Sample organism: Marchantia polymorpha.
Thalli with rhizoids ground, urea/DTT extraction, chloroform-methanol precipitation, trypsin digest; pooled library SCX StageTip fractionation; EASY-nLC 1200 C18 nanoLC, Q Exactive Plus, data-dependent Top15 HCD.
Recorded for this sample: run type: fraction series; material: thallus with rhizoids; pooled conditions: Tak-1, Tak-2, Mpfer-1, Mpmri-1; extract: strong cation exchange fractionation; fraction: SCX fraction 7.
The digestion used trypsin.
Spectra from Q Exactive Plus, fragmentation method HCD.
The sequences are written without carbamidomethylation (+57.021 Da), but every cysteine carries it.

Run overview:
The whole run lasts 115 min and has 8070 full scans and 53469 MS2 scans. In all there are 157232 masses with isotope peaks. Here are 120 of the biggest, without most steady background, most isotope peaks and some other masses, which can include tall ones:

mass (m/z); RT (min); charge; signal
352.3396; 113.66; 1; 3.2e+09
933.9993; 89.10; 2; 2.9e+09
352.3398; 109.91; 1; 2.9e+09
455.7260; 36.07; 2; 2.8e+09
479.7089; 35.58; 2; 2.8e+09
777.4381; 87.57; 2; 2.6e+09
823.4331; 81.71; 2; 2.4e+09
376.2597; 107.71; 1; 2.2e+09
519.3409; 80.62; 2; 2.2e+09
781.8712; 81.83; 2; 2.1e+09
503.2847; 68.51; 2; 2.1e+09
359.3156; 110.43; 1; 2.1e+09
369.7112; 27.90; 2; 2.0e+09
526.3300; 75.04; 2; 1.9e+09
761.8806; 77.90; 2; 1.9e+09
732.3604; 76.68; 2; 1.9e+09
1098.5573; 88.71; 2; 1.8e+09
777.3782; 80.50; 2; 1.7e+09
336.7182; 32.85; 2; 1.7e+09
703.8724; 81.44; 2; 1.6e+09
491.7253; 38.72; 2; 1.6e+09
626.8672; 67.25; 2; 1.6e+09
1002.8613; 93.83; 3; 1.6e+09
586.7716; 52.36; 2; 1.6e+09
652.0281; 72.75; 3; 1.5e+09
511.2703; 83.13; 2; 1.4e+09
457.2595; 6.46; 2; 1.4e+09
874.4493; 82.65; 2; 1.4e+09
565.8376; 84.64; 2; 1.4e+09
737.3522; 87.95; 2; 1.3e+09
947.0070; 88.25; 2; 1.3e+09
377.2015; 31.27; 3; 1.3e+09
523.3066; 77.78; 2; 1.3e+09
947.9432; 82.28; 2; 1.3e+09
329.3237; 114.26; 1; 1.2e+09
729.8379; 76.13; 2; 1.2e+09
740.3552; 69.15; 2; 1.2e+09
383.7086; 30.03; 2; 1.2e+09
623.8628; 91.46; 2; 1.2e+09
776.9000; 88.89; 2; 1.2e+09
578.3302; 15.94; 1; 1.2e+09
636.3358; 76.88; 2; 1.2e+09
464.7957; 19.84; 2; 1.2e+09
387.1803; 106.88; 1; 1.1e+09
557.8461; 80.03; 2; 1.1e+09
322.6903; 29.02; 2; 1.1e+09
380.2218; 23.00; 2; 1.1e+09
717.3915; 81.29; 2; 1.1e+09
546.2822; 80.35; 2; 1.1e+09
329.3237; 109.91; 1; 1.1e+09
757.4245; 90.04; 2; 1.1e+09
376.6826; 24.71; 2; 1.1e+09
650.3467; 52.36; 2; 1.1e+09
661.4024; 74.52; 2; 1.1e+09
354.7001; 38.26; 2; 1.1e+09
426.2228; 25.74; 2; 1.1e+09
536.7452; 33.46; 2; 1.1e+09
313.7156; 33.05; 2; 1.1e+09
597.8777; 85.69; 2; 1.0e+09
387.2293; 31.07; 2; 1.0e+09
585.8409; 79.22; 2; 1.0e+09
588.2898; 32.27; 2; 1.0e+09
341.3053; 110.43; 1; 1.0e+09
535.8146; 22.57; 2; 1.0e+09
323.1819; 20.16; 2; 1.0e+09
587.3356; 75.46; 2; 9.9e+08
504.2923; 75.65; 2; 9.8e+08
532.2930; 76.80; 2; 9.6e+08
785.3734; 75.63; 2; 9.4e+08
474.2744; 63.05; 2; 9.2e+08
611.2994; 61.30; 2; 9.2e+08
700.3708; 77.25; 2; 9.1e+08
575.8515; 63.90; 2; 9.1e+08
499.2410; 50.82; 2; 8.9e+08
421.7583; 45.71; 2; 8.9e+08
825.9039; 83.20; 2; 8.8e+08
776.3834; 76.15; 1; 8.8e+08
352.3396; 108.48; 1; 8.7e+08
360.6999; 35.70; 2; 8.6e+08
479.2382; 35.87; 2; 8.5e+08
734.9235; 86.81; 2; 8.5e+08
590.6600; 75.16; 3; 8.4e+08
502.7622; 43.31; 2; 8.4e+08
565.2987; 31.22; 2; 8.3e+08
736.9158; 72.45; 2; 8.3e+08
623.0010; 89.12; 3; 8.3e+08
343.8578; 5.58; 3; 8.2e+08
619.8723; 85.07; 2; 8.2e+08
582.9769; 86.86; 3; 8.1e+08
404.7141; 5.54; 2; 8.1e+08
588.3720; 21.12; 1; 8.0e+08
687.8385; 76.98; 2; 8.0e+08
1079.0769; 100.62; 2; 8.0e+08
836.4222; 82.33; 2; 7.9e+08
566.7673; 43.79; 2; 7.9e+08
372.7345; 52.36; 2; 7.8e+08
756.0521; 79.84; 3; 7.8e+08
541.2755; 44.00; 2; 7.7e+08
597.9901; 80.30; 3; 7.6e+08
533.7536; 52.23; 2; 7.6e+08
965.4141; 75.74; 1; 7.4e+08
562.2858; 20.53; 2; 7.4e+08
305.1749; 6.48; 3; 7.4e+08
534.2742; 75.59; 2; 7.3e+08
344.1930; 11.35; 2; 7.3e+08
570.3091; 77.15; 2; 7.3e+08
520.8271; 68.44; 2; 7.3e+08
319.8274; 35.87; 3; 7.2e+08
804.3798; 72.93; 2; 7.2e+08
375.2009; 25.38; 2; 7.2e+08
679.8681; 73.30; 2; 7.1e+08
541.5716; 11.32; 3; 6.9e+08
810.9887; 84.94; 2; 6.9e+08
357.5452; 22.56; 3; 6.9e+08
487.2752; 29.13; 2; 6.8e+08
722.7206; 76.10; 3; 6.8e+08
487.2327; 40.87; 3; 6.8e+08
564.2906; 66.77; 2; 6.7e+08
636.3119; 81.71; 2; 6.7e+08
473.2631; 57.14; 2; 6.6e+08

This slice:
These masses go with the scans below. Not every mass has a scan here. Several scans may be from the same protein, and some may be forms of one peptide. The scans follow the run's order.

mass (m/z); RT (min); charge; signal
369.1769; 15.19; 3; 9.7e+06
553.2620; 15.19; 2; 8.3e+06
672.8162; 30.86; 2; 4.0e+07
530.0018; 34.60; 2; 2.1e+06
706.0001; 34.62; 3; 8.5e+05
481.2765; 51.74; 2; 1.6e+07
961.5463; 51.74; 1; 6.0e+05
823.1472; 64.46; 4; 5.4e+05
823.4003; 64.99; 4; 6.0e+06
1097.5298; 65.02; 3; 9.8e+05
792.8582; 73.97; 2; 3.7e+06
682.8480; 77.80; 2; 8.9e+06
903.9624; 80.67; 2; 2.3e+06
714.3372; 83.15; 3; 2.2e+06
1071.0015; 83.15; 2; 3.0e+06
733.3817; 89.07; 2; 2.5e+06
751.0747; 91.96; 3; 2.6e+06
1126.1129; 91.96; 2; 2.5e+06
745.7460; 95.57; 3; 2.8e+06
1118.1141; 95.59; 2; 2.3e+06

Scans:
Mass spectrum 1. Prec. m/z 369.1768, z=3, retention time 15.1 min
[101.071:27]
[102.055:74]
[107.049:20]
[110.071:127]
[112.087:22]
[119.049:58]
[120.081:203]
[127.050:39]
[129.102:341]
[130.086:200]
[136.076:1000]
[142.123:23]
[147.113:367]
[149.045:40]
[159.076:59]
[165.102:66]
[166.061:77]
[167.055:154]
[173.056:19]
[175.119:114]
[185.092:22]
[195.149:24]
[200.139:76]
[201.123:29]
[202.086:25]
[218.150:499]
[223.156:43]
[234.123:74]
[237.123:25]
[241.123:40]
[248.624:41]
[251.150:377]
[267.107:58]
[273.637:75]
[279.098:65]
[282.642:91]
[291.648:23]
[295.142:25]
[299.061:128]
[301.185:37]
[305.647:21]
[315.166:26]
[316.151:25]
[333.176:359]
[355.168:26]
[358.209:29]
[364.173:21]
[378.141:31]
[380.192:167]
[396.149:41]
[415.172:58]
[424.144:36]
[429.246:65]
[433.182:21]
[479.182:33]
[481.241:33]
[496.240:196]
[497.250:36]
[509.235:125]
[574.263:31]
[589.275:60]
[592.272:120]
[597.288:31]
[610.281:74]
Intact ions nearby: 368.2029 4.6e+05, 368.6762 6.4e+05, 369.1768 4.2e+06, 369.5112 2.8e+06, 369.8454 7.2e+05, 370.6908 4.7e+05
Matches:
  LHEETYDAK (0.99)
Matched peaks: 102.055 (Imm-E) | 110.071 (Imm-H) | 129.102 (y_1-18) | 130.086 (y_1-17) | 136.076 (Imm-Y) | 147.113 (y_1) | 200.139 (y_2-18) | 201.123 (y_2-17) | 218.150 (y_2) | 223.156 (a_2) | 248.624 (y_4^2) | 251.150 (b_2) | 267.107 (internal-HE) | 279.098 (internal-YD) | 305.647 (b_5^2) | 315.166 (y_3-18) | 316.151 (y_3-17) | 333.176 (y_3) | 378.141 (internal-HEE-18) | 380.192 (b_3) | 396.149 (internal-HEE) | 481.241 (a_4) | 496.240 (y_4) | 509.235 (b_4) | 592.272 (b_5-18) | 597.288 (y_5) | 610.281 (b_5)

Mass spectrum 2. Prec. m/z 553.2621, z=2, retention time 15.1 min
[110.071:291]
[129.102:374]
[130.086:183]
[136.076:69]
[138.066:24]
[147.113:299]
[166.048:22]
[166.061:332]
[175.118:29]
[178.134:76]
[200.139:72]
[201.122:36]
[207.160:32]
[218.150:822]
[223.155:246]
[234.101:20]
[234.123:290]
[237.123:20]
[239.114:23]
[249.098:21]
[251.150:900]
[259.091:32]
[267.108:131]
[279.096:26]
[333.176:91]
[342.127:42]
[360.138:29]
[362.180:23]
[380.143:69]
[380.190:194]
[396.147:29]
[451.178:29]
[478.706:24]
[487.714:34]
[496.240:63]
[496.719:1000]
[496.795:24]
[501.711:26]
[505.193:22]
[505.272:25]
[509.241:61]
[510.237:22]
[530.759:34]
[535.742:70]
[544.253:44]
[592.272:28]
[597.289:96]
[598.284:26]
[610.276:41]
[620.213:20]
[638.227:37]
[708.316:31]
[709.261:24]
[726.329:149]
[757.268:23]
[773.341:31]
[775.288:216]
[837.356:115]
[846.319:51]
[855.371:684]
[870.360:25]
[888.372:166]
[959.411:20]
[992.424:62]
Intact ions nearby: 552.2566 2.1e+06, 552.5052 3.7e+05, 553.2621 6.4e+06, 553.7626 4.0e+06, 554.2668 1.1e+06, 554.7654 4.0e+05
Same neutral mass as scan 1, in a different charge state and at about the same time. Recurring here: that scan's b_2, b_3, b_5, y_1, y_2, y_3, y_4 and y_5.
Matches:
  LHEETYDAK (0.99)
Matched peaks: 110.071 (Imm-H) | 129.102 (y_1-18) | 130.086 (y_1-17) | 136.076 (Imm-Y) | 147.113 (y_1) | 200.139 (y_2-18) | 201.122 (y_2-17) | 218.150 (y_2) | 223.155 (a_2) | 239.114 (internal-HE-28) | 249.098 (internal-HE-18) | 251.150 (b_2) | 259.091 (internal-EE) | 267.108 (internal-HE) | 279.096 (internal-YD) | 333.176 (y_3) | 342.127 (internal-EET-18) | 360.138 (internal-EET) | 362.180 (b_3-18) | 380.143 (internal-TYD) | 380.190 (b_3) | 451.178 (internal-TYDA) | 487.714 (y_8-18^2) | 496.240 (y_4) | 496.719 (y_8^2) | 544.253 (precursor-18^2) | 592.272 (b_5-18) | 597.289 (y_5) | 610.276 (b_5) | 708.316 (y_6-18) | 726.329 (y_6) | 773.341 (b_6) | 837.356 (y_7-18) | 855.371 (y_7) | 870.360 (b_7-18) | 888.372 (b_7) | 959.411 (b_8) | 992.424 (y_8)

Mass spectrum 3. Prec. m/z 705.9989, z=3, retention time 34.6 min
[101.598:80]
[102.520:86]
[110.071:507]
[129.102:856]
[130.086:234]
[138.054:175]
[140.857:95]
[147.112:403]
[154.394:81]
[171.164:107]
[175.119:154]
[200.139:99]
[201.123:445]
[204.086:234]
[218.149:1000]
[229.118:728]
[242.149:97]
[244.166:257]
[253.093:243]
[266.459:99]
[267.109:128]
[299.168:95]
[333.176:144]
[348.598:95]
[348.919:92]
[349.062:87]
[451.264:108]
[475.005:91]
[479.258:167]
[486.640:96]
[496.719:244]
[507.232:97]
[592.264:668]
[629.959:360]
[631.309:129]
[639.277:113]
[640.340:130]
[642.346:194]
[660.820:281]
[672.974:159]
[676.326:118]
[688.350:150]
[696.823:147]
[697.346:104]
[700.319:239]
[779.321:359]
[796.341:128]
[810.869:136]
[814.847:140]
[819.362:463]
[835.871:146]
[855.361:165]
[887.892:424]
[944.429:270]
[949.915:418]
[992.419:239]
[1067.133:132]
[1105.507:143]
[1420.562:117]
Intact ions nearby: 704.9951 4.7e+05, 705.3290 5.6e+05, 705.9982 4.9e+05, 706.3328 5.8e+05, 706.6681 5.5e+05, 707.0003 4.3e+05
Compared with scan 2, the neutral mass is about 1010.47 Da heavier. Shared peaks include scan 2's y_1, y_2, y_3, y_7, y_8 and y_8^2.
Matches:
  VEIHDSDSKLHEETYDAK (0.99)
Matched peaks: 110.071 (Imm-H) | 129.102 (y_1-18) | 130.086 (y_1-17) | 147.112 (y_1) | 200.139 (y_2-18) | 201.123 (a_2) | 218.149 (y_2) | 229.118 (b_2) | 253.093 (internal-HD) | 333.176 (y_3) | 451.264 (a_4) | 479.258 (b_4) | 496.719 (y_8^2) | 592.264 (y_15^3) | 629.959 (y_16^3) | 631.309 (b_11^2) | 660.820 (y_11^2) | 672.974 (y_17^3) | 700.319 (precursor-17^3) | 796.341 (b_7) | 810.869 (b_14^2) | 819.362 (y_14^2) | 855.361 (y_7) | 887.892 (y_15^2) | 944.429 (y_16^2) | 949.915 (b_16^2) | 992.419 (y_8) | 1105.507 (y_9)

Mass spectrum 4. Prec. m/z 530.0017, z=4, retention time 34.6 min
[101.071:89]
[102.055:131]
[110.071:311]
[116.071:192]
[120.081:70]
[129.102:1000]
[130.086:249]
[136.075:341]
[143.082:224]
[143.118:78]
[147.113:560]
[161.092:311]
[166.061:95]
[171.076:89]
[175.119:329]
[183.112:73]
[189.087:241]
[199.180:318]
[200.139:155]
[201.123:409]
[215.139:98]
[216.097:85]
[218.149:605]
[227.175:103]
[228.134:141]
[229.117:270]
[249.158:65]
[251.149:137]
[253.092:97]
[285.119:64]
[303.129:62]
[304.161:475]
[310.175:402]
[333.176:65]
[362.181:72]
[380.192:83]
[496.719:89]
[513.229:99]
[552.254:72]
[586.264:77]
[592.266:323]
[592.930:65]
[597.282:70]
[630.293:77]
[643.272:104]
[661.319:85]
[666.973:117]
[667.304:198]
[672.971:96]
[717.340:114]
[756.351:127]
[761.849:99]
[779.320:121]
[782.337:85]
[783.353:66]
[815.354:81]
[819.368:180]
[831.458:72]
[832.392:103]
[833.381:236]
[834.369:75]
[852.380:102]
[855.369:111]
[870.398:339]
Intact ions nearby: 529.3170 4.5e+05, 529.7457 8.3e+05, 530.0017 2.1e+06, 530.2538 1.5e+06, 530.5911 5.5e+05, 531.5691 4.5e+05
Matches:
  VEIHDSDSKLHEETYDAK selected as M+1 (0.99)
Matched peaks: 102.055 (Imm-E) | 110.071 (Imm-H) | 129.102 (y_1-18) | 130.086 (y_1-17) | 136.075 (Imm-Y) | 147.113 (y_1) | 200.139 (y_2-18) | 201.123 (a_2) | 218.149 (y_2) | 229.117 (b_2) | 333.176 (y_3) | 362.181 (internal-EIH-18) | 380.192 (internal-EIH) | 496.719 (y_8^2) | 592.266 (y_15^3) | 597.282 (y_5) | 672.971 (y_17^3) | 761.849 (y_13^2) | 819.368 (y_14^2) | 855.369 (y_7)

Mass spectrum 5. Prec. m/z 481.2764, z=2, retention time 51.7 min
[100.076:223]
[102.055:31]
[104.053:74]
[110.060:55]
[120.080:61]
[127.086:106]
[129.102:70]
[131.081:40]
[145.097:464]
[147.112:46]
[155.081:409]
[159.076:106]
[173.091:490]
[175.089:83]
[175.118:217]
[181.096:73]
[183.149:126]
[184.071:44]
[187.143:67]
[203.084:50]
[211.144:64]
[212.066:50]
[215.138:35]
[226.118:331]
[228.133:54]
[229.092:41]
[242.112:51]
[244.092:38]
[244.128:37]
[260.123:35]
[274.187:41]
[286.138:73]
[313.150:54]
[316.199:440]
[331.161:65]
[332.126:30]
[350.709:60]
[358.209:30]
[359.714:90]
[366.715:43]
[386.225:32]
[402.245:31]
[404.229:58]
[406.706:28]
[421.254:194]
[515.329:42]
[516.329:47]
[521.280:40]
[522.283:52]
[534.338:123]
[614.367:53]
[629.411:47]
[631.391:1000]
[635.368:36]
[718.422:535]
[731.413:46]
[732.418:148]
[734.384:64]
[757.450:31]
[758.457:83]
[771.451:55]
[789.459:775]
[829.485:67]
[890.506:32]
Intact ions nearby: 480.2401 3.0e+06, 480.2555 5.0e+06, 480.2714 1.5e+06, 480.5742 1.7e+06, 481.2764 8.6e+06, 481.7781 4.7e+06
Matches:
  ATASPIFVR (0.99)
Matched peaks: 120.080 (Imm-F) | 131.081 (internal-AS-28) | 145.097 (a_2) | 155.081 (b_2-18) | 159.076 (internal-AS) | 173.091 (b_2) | 175.118 (y_1) | 183.149 (internal-PI-28) | 211.144 (internal-PI) | 226.118 (b_3-18) | 242.112 (internal-TAS-18) | 244.128 (b_3) | 260.123 (internal-TAS) | 274.187 (y_2) | 313.150 (b_4-18) | 316.199 (y_5^2) | 331.161 (b_4) | 350.709 (y_6-18^2) | 358.209 (internal-PIF) | 359.714 (y_6^2) | 386.225 (y_7-18^2) | 404.229 (y_3-17) | 421.254 (y_3) | 516.329 (y_4-18) | 534.338 (y_4) | 614.367 (y_5-17) | 631.391 (y_5) | 718.422 (y_6) | 771.451 (y_7-18) | 789.459 (y_7) | 890.506 (y_8)

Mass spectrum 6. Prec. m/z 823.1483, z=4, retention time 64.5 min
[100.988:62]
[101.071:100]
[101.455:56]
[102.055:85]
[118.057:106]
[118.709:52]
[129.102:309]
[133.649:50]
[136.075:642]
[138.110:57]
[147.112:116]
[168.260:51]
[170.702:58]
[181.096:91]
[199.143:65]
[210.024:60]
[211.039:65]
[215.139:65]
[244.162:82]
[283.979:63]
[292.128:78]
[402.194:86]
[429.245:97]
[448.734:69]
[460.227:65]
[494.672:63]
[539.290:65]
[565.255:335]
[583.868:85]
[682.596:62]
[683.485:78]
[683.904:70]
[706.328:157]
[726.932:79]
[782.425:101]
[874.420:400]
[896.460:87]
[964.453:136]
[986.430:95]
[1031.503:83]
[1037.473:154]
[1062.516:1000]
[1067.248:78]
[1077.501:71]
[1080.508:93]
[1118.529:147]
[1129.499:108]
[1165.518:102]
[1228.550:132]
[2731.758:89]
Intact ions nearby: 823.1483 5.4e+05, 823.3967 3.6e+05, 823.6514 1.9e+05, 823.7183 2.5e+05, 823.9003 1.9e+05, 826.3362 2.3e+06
Matches:
  KSSQSSTPAYQPVTMRPVDVPEETDEGPQK selected as M+1 (0.90)
Matched peaks: 101.071 (Imm-Q) | 102.055 (Imm-E) | 129.102 (y_1-18) | 136.075 (Imm-Y) | 147.112 (y_1) | 292.128 (internal-YQ) | 402.194 (b_8^2) | 429.245 (y_4) | 565.255 (y_10^2) | 706.328 (b_7) | 874.420 (b_9) | 964.453 (y_17^2) | 1037.473 (b_10) | 1062.516 (y_19^2) | 1129.499 (y_10) | 1228.550 (y_11)

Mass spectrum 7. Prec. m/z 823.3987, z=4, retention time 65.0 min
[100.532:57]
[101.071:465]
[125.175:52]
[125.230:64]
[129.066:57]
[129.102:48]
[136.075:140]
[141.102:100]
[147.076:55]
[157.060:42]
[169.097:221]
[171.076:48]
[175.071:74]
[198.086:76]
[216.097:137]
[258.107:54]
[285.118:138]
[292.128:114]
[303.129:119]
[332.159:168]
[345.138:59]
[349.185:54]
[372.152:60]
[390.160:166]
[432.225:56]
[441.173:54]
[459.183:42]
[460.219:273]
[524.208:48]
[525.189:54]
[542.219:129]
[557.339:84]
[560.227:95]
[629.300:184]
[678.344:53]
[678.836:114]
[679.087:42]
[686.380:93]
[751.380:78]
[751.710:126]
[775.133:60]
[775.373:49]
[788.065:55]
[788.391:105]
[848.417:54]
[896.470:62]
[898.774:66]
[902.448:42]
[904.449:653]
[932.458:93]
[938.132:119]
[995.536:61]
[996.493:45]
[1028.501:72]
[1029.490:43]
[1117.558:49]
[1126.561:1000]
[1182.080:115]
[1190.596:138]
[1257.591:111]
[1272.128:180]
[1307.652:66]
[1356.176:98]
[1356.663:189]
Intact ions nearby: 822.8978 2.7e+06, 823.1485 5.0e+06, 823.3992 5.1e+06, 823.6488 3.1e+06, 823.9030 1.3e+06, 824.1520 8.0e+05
Matches:
  SSQSSTPAYQPVTMRPVDVPEETDEGPQKK selected as M+2 (0.99)
Matched peaks: 101.071 (Imm-Q) | 129.102 (y_1-18) | 136.075 (Imm-Y) | 141.102 (internal-PA-28) | 147.076 (a_2) | 157.060 (b_2-18) | 169.097 (internal-PA) | 175.071 (b_2) | 198.086 (internal-SQ-18) | 216.097 (internal-SQ) | 285.118 (b_3-18) | 292.128 (internal-YQ) | 303.129 (b_3) | 332.159 (internal-PAY) | 372.152 (b_4-18) | 390.160 (b_4) | 459.183 (b_5-18) | 460.219 (internal-PAYQ) | 557.339 (y_5) | 560.227 (b_6-18) | 629.300 (y_11^2) | 678.836 (y_12^2) | 686.380 (y_6) | 751.380 (y_20^3) | 751.710 (y_20^3+i) | 848.417 (y_22^3) | 902.448 (y_8) | 904.449 (y_24^3) | 938.132 (y_25^3) | 1028.501 (y_18^2) | 1117.558 (y_20-18^2) | 1126.561 (y_20^2) | 1182.080 (y_21-17^2) | 1190.596 (y_21^2) | 1257.591 (y_11) | 1272.128 (y_22^2) | 1307.652 (y_23^2) | 1356.176 (y_24^2) | 1356.663 (y_12)

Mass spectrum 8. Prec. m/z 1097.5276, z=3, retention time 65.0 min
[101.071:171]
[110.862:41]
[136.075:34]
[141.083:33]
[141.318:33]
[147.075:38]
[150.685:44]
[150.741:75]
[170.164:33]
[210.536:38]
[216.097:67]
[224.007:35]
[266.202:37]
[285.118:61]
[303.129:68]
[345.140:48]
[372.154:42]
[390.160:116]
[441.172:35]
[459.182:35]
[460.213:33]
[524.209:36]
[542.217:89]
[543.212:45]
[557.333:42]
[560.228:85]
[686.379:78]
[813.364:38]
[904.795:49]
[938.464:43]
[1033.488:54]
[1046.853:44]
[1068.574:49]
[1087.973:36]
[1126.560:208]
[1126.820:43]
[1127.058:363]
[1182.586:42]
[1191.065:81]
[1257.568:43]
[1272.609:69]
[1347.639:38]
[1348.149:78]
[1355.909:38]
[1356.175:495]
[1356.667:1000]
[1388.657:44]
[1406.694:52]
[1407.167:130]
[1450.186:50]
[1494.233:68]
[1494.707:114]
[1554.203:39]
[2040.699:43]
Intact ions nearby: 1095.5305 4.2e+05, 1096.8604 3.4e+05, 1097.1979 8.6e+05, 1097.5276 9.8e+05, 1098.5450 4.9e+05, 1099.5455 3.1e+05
Matches:
  SSQSSTPAYQPVTMRPVDVPEETDEGPQKK selected as M+2 (0.80)
  SSQSSTPAYQ[+0.9840]PVTMRPVDVPEETDEGPQKK selected as M+1 (0.05)
Either deamidation, or the instrument picked a heavier isotope.
Matched peaks (first sequence): 101.071 (Imm-Q) | 136.075 (Imm-Y) | 147.075 (a_2) | 216.097 (internal-SQ) | 285.118 (b_3-18) | 303.129 (b_3) | 372.154 (b_4-18) | 390.160 (b_4) | 459.182 (b_5-18) | 460.213 (internal-PAYQ) | 557.333 (y_5) | 560.228 (b_6-18) | 686.379 (y_6) | 1126.560 (y_20^2) | 1127.058 (y_20^2+i) | 1347.639 (y_24-17^2) | 1348.149 (y_24-17^2+i) | 1356.175 (y_24^2) | 1356.667 (y_12) | 1406.694 (y_25^2) | 1450.186 (y_26^2)

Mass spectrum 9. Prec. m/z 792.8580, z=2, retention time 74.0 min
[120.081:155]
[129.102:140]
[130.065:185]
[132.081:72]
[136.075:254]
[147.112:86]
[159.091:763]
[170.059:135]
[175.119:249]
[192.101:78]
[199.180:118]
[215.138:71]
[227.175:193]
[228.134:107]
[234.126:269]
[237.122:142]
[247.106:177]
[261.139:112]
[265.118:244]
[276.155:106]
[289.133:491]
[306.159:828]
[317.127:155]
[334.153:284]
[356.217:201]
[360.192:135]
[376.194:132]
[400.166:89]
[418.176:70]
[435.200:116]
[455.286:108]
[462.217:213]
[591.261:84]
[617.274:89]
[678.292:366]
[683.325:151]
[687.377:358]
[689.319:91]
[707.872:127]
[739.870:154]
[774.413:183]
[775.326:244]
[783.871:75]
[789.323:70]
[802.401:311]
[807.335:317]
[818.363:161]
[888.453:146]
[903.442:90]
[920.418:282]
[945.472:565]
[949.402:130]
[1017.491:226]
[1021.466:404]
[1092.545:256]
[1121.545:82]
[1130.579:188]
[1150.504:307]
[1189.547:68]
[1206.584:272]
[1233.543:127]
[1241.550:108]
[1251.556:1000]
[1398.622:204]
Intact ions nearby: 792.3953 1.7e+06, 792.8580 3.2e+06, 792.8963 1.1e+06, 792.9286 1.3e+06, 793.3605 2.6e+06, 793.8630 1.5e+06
Matches:
  WFTETLESEGEEK (0.99)
Matched peaks: 120.081 (Imm-F) | 129.102 (y_1-18) | 147.112 (y_1) | 159.091 (Imm-W) | 215.138 (internal-TL) | 276.155 (y_2) | 306.159 (a_2) | 334.153 (b_2) | 435.200 (b_3) | 462.217 (y_4) | 591.261 (y_5) | 617.274 (y_11-18^2) | 678.292 (y_6) | 789.323 (y_7-18) | 807.335 (y_7) | 920.418 (y_8) | 1021.466 (y_9) | 1150.504 (y_10) | 1233.543 (y_11-18) | 1251.556 (y_11) | 1398.622 (y_12)
Looks chimeric with: LLEVLNTPSESVQR (2+, m/z 792.93): 175.119 (y_1) | 227.175 (b_2) | 356.217 (b_3) | 455.286 (b_4) | 802.401 (y_7) | 1017.491 (y_9) | 1130.579 (y_10)

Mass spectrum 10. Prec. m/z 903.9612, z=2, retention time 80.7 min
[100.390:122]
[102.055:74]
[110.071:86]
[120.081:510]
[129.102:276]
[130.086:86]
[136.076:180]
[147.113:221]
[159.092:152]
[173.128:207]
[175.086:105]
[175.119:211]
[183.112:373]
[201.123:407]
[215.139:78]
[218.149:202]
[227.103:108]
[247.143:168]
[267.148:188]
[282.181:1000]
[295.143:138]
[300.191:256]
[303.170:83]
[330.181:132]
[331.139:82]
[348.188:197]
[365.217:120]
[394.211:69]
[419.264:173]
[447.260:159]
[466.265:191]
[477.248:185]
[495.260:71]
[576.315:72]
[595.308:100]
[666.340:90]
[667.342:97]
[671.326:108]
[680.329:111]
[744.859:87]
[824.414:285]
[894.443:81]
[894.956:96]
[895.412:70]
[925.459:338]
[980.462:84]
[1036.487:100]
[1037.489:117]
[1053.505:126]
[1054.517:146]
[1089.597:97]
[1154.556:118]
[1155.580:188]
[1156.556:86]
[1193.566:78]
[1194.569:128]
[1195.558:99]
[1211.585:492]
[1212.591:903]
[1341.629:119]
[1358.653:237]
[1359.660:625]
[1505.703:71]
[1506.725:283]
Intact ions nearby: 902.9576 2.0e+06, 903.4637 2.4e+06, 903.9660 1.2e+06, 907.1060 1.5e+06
Matches:
  VTVFFGTQTGTAETFAK selected as M+2 (0.99)
Matched peaks: 102.055 (Imm-E) | 120.081 (Imm-F) | 129.102 (y_1-18) | 130.086 (y_1-17) | 147.113 (y_1) | 173.128 (a_2) | 183.112 (b_2-18) | 201.123 (b_2) | 218.149 (y_2) | 247.143 (internal-VF) | 267.148 (internal-FF-28) | 282.181 (b_3-18) | 295.143 (internal-FF) | 300.191 (b_3) | 348.188 (y_3-17) | 365.217 (y_3) | 394.211 (internal-VFF) | 419.264 (a_4) | 447.260 (b_4) | 466.265 (y_4) | 495.260 (internal-TVFF) | 576.315 (b_5-18) | 595.308 (y_5) | 666.340 (y_6) | 667.342 (y_6+i) | 744.859 (y_14-17^2) | 824.414 (y_8) | 894.443 (precursor-17^2) | 925.459 (y_9) | 1036.487 (y_10-17) | 1037.489 (y_10-17+i) | 1053.505 (y_10) | 1054.517 (y_10+i) | 1154.556 (y_11) | 1193.566 (b_12-17) | 1194.569 (y_12-17) | 1211.585 (y_12) | 1212.591 (y_12+i) | 1341.629 (y_13-17) | 1358.653 (y_13) | 1359.660 (y_13+i)

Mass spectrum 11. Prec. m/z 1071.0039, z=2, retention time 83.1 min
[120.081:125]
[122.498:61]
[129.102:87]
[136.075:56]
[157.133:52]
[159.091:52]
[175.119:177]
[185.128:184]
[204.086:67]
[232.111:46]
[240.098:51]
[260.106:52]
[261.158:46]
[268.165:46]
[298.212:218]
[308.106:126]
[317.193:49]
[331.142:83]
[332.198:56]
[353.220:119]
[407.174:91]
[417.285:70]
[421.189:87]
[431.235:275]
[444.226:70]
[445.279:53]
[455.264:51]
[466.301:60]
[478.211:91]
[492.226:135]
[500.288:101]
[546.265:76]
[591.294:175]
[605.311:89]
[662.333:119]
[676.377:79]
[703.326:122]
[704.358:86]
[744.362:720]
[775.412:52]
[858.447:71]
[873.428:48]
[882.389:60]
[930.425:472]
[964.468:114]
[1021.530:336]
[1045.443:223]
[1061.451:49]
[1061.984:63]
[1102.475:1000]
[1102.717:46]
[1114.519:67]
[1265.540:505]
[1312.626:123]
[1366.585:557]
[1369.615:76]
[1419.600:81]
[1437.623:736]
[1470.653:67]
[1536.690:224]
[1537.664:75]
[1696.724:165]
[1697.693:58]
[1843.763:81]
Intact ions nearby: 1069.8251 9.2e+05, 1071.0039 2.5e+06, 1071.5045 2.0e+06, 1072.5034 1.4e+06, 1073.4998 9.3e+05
Matches:
  LAIFCVATYGDGEPTDNAAR (0.99)
Matched peaks: 120.081 (Imm-F) | 136.075 (Imm-Y) | 157.133 (a_2) | 175.119 (y_1) | 185.128 (b_2) | 232.111 (internal-CV-28) | 260.106 (internal-CV) | 261.158 (internal-IF) | 298.212 (b_3) | 308.106 (internal-FC) | 317.193 (y_3) | 331.142 (internal-CVA) | 332.198 (internal-AIF) | 407.174 (internal-FCV) | 417.285 (a_4) | 421.189 (internal-IFC) | 431.235 (y_4) | 445.279 (b_4) | 478.211 (internal-FCVA) | 492.226 (internal-AIFC) | 546.265 (y_5) | 605.311 (b_5) | 744.362 (y_7) | 775.412 (b_7) | 858.447 (b_8-18) | 930.425 (y_9) | 1045.443 (y_10) | 1102.475 (y_11) | 1265.540 (y_12) | 1366.585 (y_13) | 1419.600 (y_14-18) | 1437.623 (y_14) | 1536.690 (y_15) | 1696.724 (y_16)

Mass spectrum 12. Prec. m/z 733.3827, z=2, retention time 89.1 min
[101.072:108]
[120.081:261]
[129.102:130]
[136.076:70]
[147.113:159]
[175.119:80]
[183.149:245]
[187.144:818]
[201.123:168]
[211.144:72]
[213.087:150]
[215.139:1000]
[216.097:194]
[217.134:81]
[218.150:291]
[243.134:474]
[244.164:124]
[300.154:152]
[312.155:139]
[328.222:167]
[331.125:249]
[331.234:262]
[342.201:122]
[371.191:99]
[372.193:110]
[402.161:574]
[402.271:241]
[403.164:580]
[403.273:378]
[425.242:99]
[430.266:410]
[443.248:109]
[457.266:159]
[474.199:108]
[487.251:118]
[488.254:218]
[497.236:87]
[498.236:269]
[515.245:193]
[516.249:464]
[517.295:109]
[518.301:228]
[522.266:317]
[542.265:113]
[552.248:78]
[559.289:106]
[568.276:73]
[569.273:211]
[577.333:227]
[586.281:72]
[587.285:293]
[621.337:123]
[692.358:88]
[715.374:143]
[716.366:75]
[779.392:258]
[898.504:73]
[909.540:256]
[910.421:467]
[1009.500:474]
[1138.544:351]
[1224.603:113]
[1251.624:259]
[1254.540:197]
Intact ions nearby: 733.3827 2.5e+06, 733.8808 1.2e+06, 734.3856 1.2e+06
Matches:
  TLLEVMSDFPSVK (0.99)
Matched peaks: 120.081 (Imm-F) | 129.102 (y_1-18) | 147.113 (y_1) | 187.144 (a_2) | 215.139 (b_2) | 328.222 (b_3) | 342.201 (internal-LEV) | 430.266 (y_4) | 457.266 (b_4) | 577.333 (y_5) | 692.358 (y_6) | 779.392 (y_7) | 1009.500 (y_9) | 1138.544 (y_10) | 1251.624 (y_11)

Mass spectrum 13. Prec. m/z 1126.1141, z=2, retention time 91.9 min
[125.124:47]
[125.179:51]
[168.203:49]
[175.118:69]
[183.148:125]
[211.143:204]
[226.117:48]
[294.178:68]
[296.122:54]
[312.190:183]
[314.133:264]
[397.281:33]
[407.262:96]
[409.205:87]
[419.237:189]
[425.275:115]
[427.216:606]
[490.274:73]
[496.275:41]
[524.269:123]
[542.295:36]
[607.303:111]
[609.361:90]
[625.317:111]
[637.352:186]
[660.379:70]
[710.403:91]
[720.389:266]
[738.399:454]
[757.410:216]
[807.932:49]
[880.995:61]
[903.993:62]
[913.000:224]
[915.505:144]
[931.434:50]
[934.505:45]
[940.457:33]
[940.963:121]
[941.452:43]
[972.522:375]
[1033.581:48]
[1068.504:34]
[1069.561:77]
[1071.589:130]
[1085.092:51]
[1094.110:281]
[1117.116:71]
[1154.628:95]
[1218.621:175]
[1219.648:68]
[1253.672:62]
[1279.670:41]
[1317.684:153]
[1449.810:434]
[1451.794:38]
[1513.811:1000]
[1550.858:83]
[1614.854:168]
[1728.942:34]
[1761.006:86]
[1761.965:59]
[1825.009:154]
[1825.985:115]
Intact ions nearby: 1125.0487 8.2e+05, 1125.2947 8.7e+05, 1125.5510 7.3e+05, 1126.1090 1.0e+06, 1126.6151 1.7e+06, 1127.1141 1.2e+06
Matches:
  LPTDPLTPVVM[+15.9949]VGPGTGLAPFR (0.99)
Matched peaks: 175.118 (y_1) | 183.148 (a_2) | 211.143 (b_2) | 294.178 (b_3-18) | 296.122 (internal-PTD-18) | 312.190 (b_3) | 314.133 (internal-PTD) | 409.205 (b_4-18) | 419.237 (y_3) | 427.216 (b_4) | 490.274 (y_4) | 496.275 (a_5) | 524.269 (b_5) | 542.295 (internal-PVVM[+15.9949]V) | 609.361 (a_6) | 625.317 (internal-PTDPLT) | 637.352 (b_6) | 660.379 (y_6) | 710.403 (a_7) | 720.389 (b_7-18) | 738.399 (b_7) | 757.410 (y_15^2) | 807.932 (y_16^2) | 903.993 (y_18-18^2) | 913.000 (y_18^2) | 915.505 (y_9) | 972.522 (y_10) | 1033.581 (b_10) | 1069.561 (y_21^2) | 1071.589 (y_11) | 1094.110 (precursor-64^2) | 1154.628 (y_12-64) | 1218.621 (y_12) | 1317.684 (y_13) | 1449.810 (y_15-64) | 1513.811 (y_15) | 1550.858 (y_16-64) | 1614.854 (y_16) | 1761.006 (y_18-64) | 1825.009 (y_18)

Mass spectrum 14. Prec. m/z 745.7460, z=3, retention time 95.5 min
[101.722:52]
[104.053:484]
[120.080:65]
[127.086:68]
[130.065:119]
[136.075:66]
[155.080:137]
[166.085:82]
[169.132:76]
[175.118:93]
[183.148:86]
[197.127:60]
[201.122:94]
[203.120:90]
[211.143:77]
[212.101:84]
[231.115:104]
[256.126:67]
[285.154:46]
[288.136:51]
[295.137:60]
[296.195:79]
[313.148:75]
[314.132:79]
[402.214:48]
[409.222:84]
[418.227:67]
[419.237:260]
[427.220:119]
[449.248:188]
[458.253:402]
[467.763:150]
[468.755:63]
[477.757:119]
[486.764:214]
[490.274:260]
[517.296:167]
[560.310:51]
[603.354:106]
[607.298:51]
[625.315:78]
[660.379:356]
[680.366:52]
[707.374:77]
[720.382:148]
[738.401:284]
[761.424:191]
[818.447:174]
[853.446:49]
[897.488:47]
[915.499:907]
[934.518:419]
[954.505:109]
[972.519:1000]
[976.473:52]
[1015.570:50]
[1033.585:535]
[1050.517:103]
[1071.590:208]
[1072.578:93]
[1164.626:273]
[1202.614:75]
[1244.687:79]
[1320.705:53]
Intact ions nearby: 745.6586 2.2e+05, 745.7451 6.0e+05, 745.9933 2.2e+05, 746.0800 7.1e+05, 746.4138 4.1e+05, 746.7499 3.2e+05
Against scan 13, the neutral mass is about 16.00 Da lighter. Recurring here: that scan's b_10, y_1, y_3, y_4, y_6, y_9, y_10 and y_11.
Matches:
  LPTDPLTPVVMVGPGTGLAPFR (0.98)
Matched peaks: 104.053 (Imm-M) | 120.080 (Imm-F) | 127.086 (internal-GP-28) | 155.080 (internal-GP) | 169.132 (internal-PV-28) | 175.118 (y_1) | 183.148 (a_2) | 197.127 (internal-PV) | 203.120 (internal-VM-28) | 211.143 (b_2) | 212.101 (internal-GPG) | 231.115 (internal-VM) | 256.126 (internal-PGT) | 288.136 (internal-MVG) | 296.195 (internal-PVV) | 313.148 (internal-GPGT) | 314.132 (internal-PTD) | 402.214 (y_3-17) | 419.237 (y_3) | 427.220 (b_4) | 449.248 (y_9-18^2) | 458.253 (y_9^2) | 477.757 (y_10-18^2) | 486.764 (y_10^2) | 490.274 (y_4) | 603.354 (y_5) | 625.315 (internal-PTDPLT) | 660.379 (y_6) | 720.382 (b_7-18) | 738.401 (b_7) | 761.424 (y_7) | 818.447 (y_8) | 897.488 (y_9-18) | 915.499 (y_9) | 934.518 (b_9) | 954.505 (y_10-18) | 972.519 (y_10) | 1015.570 (b_10-18) | 1033.585 (b_10) | 1071.590 (y_11) | 1164.626 (b_11) | 1320.705 (b_13)
Looks chimeric with: DLDKPFLM[+15.9949]PIEDVFSIQGR (3+, m/z 746.05): 560.310 (y_5) | 707.374 (y_6) | 976.473 (b_8) | 1050.517 (y_9)

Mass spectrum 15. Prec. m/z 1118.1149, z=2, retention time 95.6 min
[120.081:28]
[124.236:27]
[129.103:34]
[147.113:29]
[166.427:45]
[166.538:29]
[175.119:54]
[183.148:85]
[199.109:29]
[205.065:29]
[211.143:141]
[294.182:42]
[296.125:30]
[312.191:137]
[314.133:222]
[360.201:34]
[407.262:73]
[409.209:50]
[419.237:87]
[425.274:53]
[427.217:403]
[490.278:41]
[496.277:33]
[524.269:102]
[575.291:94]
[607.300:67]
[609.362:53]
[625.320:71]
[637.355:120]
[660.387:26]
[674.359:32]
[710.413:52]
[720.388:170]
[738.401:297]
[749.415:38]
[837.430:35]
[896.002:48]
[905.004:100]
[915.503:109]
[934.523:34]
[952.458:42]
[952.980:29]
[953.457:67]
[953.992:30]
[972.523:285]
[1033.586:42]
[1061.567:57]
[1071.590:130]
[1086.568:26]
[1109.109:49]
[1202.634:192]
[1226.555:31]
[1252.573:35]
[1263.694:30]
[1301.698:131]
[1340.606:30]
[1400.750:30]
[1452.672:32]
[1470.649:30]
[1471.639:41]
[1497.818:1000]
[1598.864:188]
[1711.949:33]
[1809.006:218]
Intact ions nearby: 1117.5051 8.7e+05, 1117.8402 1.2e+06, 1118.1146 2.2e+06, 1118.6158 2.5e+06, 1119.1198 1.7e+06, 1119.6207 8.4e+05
The same neutral mass as scan 14, at another charge and at about the same time. The peaks in common include that scan's b_10, y_1, y_3, y_4, y_6, y_9, y_10 and y_11.
Matches:
  LPTDPLTPVVMVGPGTGLAPFR (0.99)
Matched peaks: 120.081 (Imm-F) | 175.119 (y_1) | 183.148 (a_2) | 199.109 (internal-PT) | 211.143 (b_2) | 294.182 (b_3-18) | 296.125 (internal-PTD-18) | 312.191 (b_3) | 314.133 (internal-PTD) | 409.209 (b_4-18) | 419.237 (y_3) | 427.217 (b_4) | 490.278 (y_4) | 496.277 (a_5) | 524.269 (b_5) | 609.362 (a_6) | 625.320 (internal-PTDPLT) | 637.355 (b_6) | 660.387 (y_6) | 720.388 (b_7-18) | 738.401 (b_7) | 749.415 (y_15^2) | 896.002 (y_18-18^2) | 905.004 (y_18^2) | 915.503 (y_9) | 934.523 (b_9) | 972.523 (y_10) | 1033.586 (b_10) | 1061.567 (y_21^2) | 1071.590 (y_11) | 1109.109 (precursor-18^2) | 1202.634 (y_12) | 1263.694 (b_12) | 1301.698 (y_13) | 1497.818 (y_15) | 1598.864 (y_16) | 1711.949 (y_17) | 1809.006 (y_18)

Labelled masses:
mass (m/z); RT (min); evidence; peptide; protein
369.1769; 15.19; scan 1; LHEETYDAK; NADPH--cytochrome P450 reductase (A0A176VZK1)
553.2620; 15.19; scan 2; LHEETYDAK; NADPH--cytochrome P450 reductase (A0A176VZK1)
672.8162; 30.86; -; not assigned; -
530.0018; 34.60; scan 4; VEIHDSDSKLHEETYDAK selected as M+1; NADPH--cytochrome P450 reductase (A0A176VZK1)
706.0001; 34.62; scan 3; VEIHDSDSKLHEETYDAK; NADPH--cytochrome P450 reductase (A0A176VZK1)
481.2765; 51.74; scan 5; ATASPIFVR; NADPH--cytochrome P450 reductase (A0A176VZK1)
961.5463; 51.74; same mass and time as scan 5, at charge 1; ATASPIFVR; NADPH--cytochrome P450 reductase (A0A176VZK1)
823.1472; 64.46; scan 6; KSSQSSTPAYQPVTMRPVDVPEETDEGPQK selected as M+1; NADPH--cytochrome P450 reductase (A0A176VZK1)
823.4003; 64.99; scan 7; SSQSSTPAYQPVTMRPVDVPEETDEGPQKK selected as M+2; NADPH--cytochrome P450 reductase (A0A176VZK1)
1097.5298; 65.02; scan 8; SSQSSTPAYQPVTMRPVDVPEETDEGPQKK selected as M+2 (uncertain); NADPH--cytochrome P450 reductase (A0A176VZK1)
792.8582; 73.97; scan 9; WFTETLESEGEEK; NADPH--cytochrome P450 reductase (A0A176VZK1)
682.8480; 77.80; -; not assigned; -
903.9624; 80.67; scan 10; VTVFFGTQTGTAETFAK selected as M+2; NADPH--cytochrome P450 reductase (A0A176VZK1)
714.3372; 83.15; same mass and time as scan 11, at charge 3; LAIFCVATYGDGEPTDNAAR; NADPH--cytochrome P450 reductase (A0A176VZK1)
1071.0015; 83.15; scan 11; LAIFCVATYGDGEPTDNAAR; NADPH--cytochrome P450 reductase (A0A176VZK1)
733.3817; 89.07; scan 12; TLLEVMSDFPSVK; NADPH--cytochrome P450 reductase (A0A176VZK1)
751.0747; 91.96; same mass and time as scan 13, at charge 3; LPTDPLTPVVM[+15.9949]VGPGTGLAPFR; NADPH--cytochrome P450 reductase (A0A176VZK1)
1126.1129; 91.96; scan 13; LPTDPLTPVVM[+15.9949]VGPGTGLAPFR; NADPH--cytochrome P450 reductase (A0A176VZK1)
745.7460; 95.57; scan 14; LPTDPLTPVVMVGPGTGLAPFR; NADPH--cytochrome P450 reductase (A0A176VZK1)
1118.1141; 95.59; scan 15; LPTDPLTPVVMVGPGTGLAPFR; NADPH--cytochrome P450 reductase (A0A176VZK1)

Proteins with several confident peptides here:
- Scans 1, 2, 3, 4, 5, 6, 7, 8, 9, 10, 11, 12, 13, 14 and 15: 10 peptides of NADPH--cytochrome P450 reductase (AXG93_3786s1130, A0A176VZK1). These scans cover residues 131-178, 218-237, 241-253, 347-364, 528-540, 610-618 and 624-645 of its 780 residues.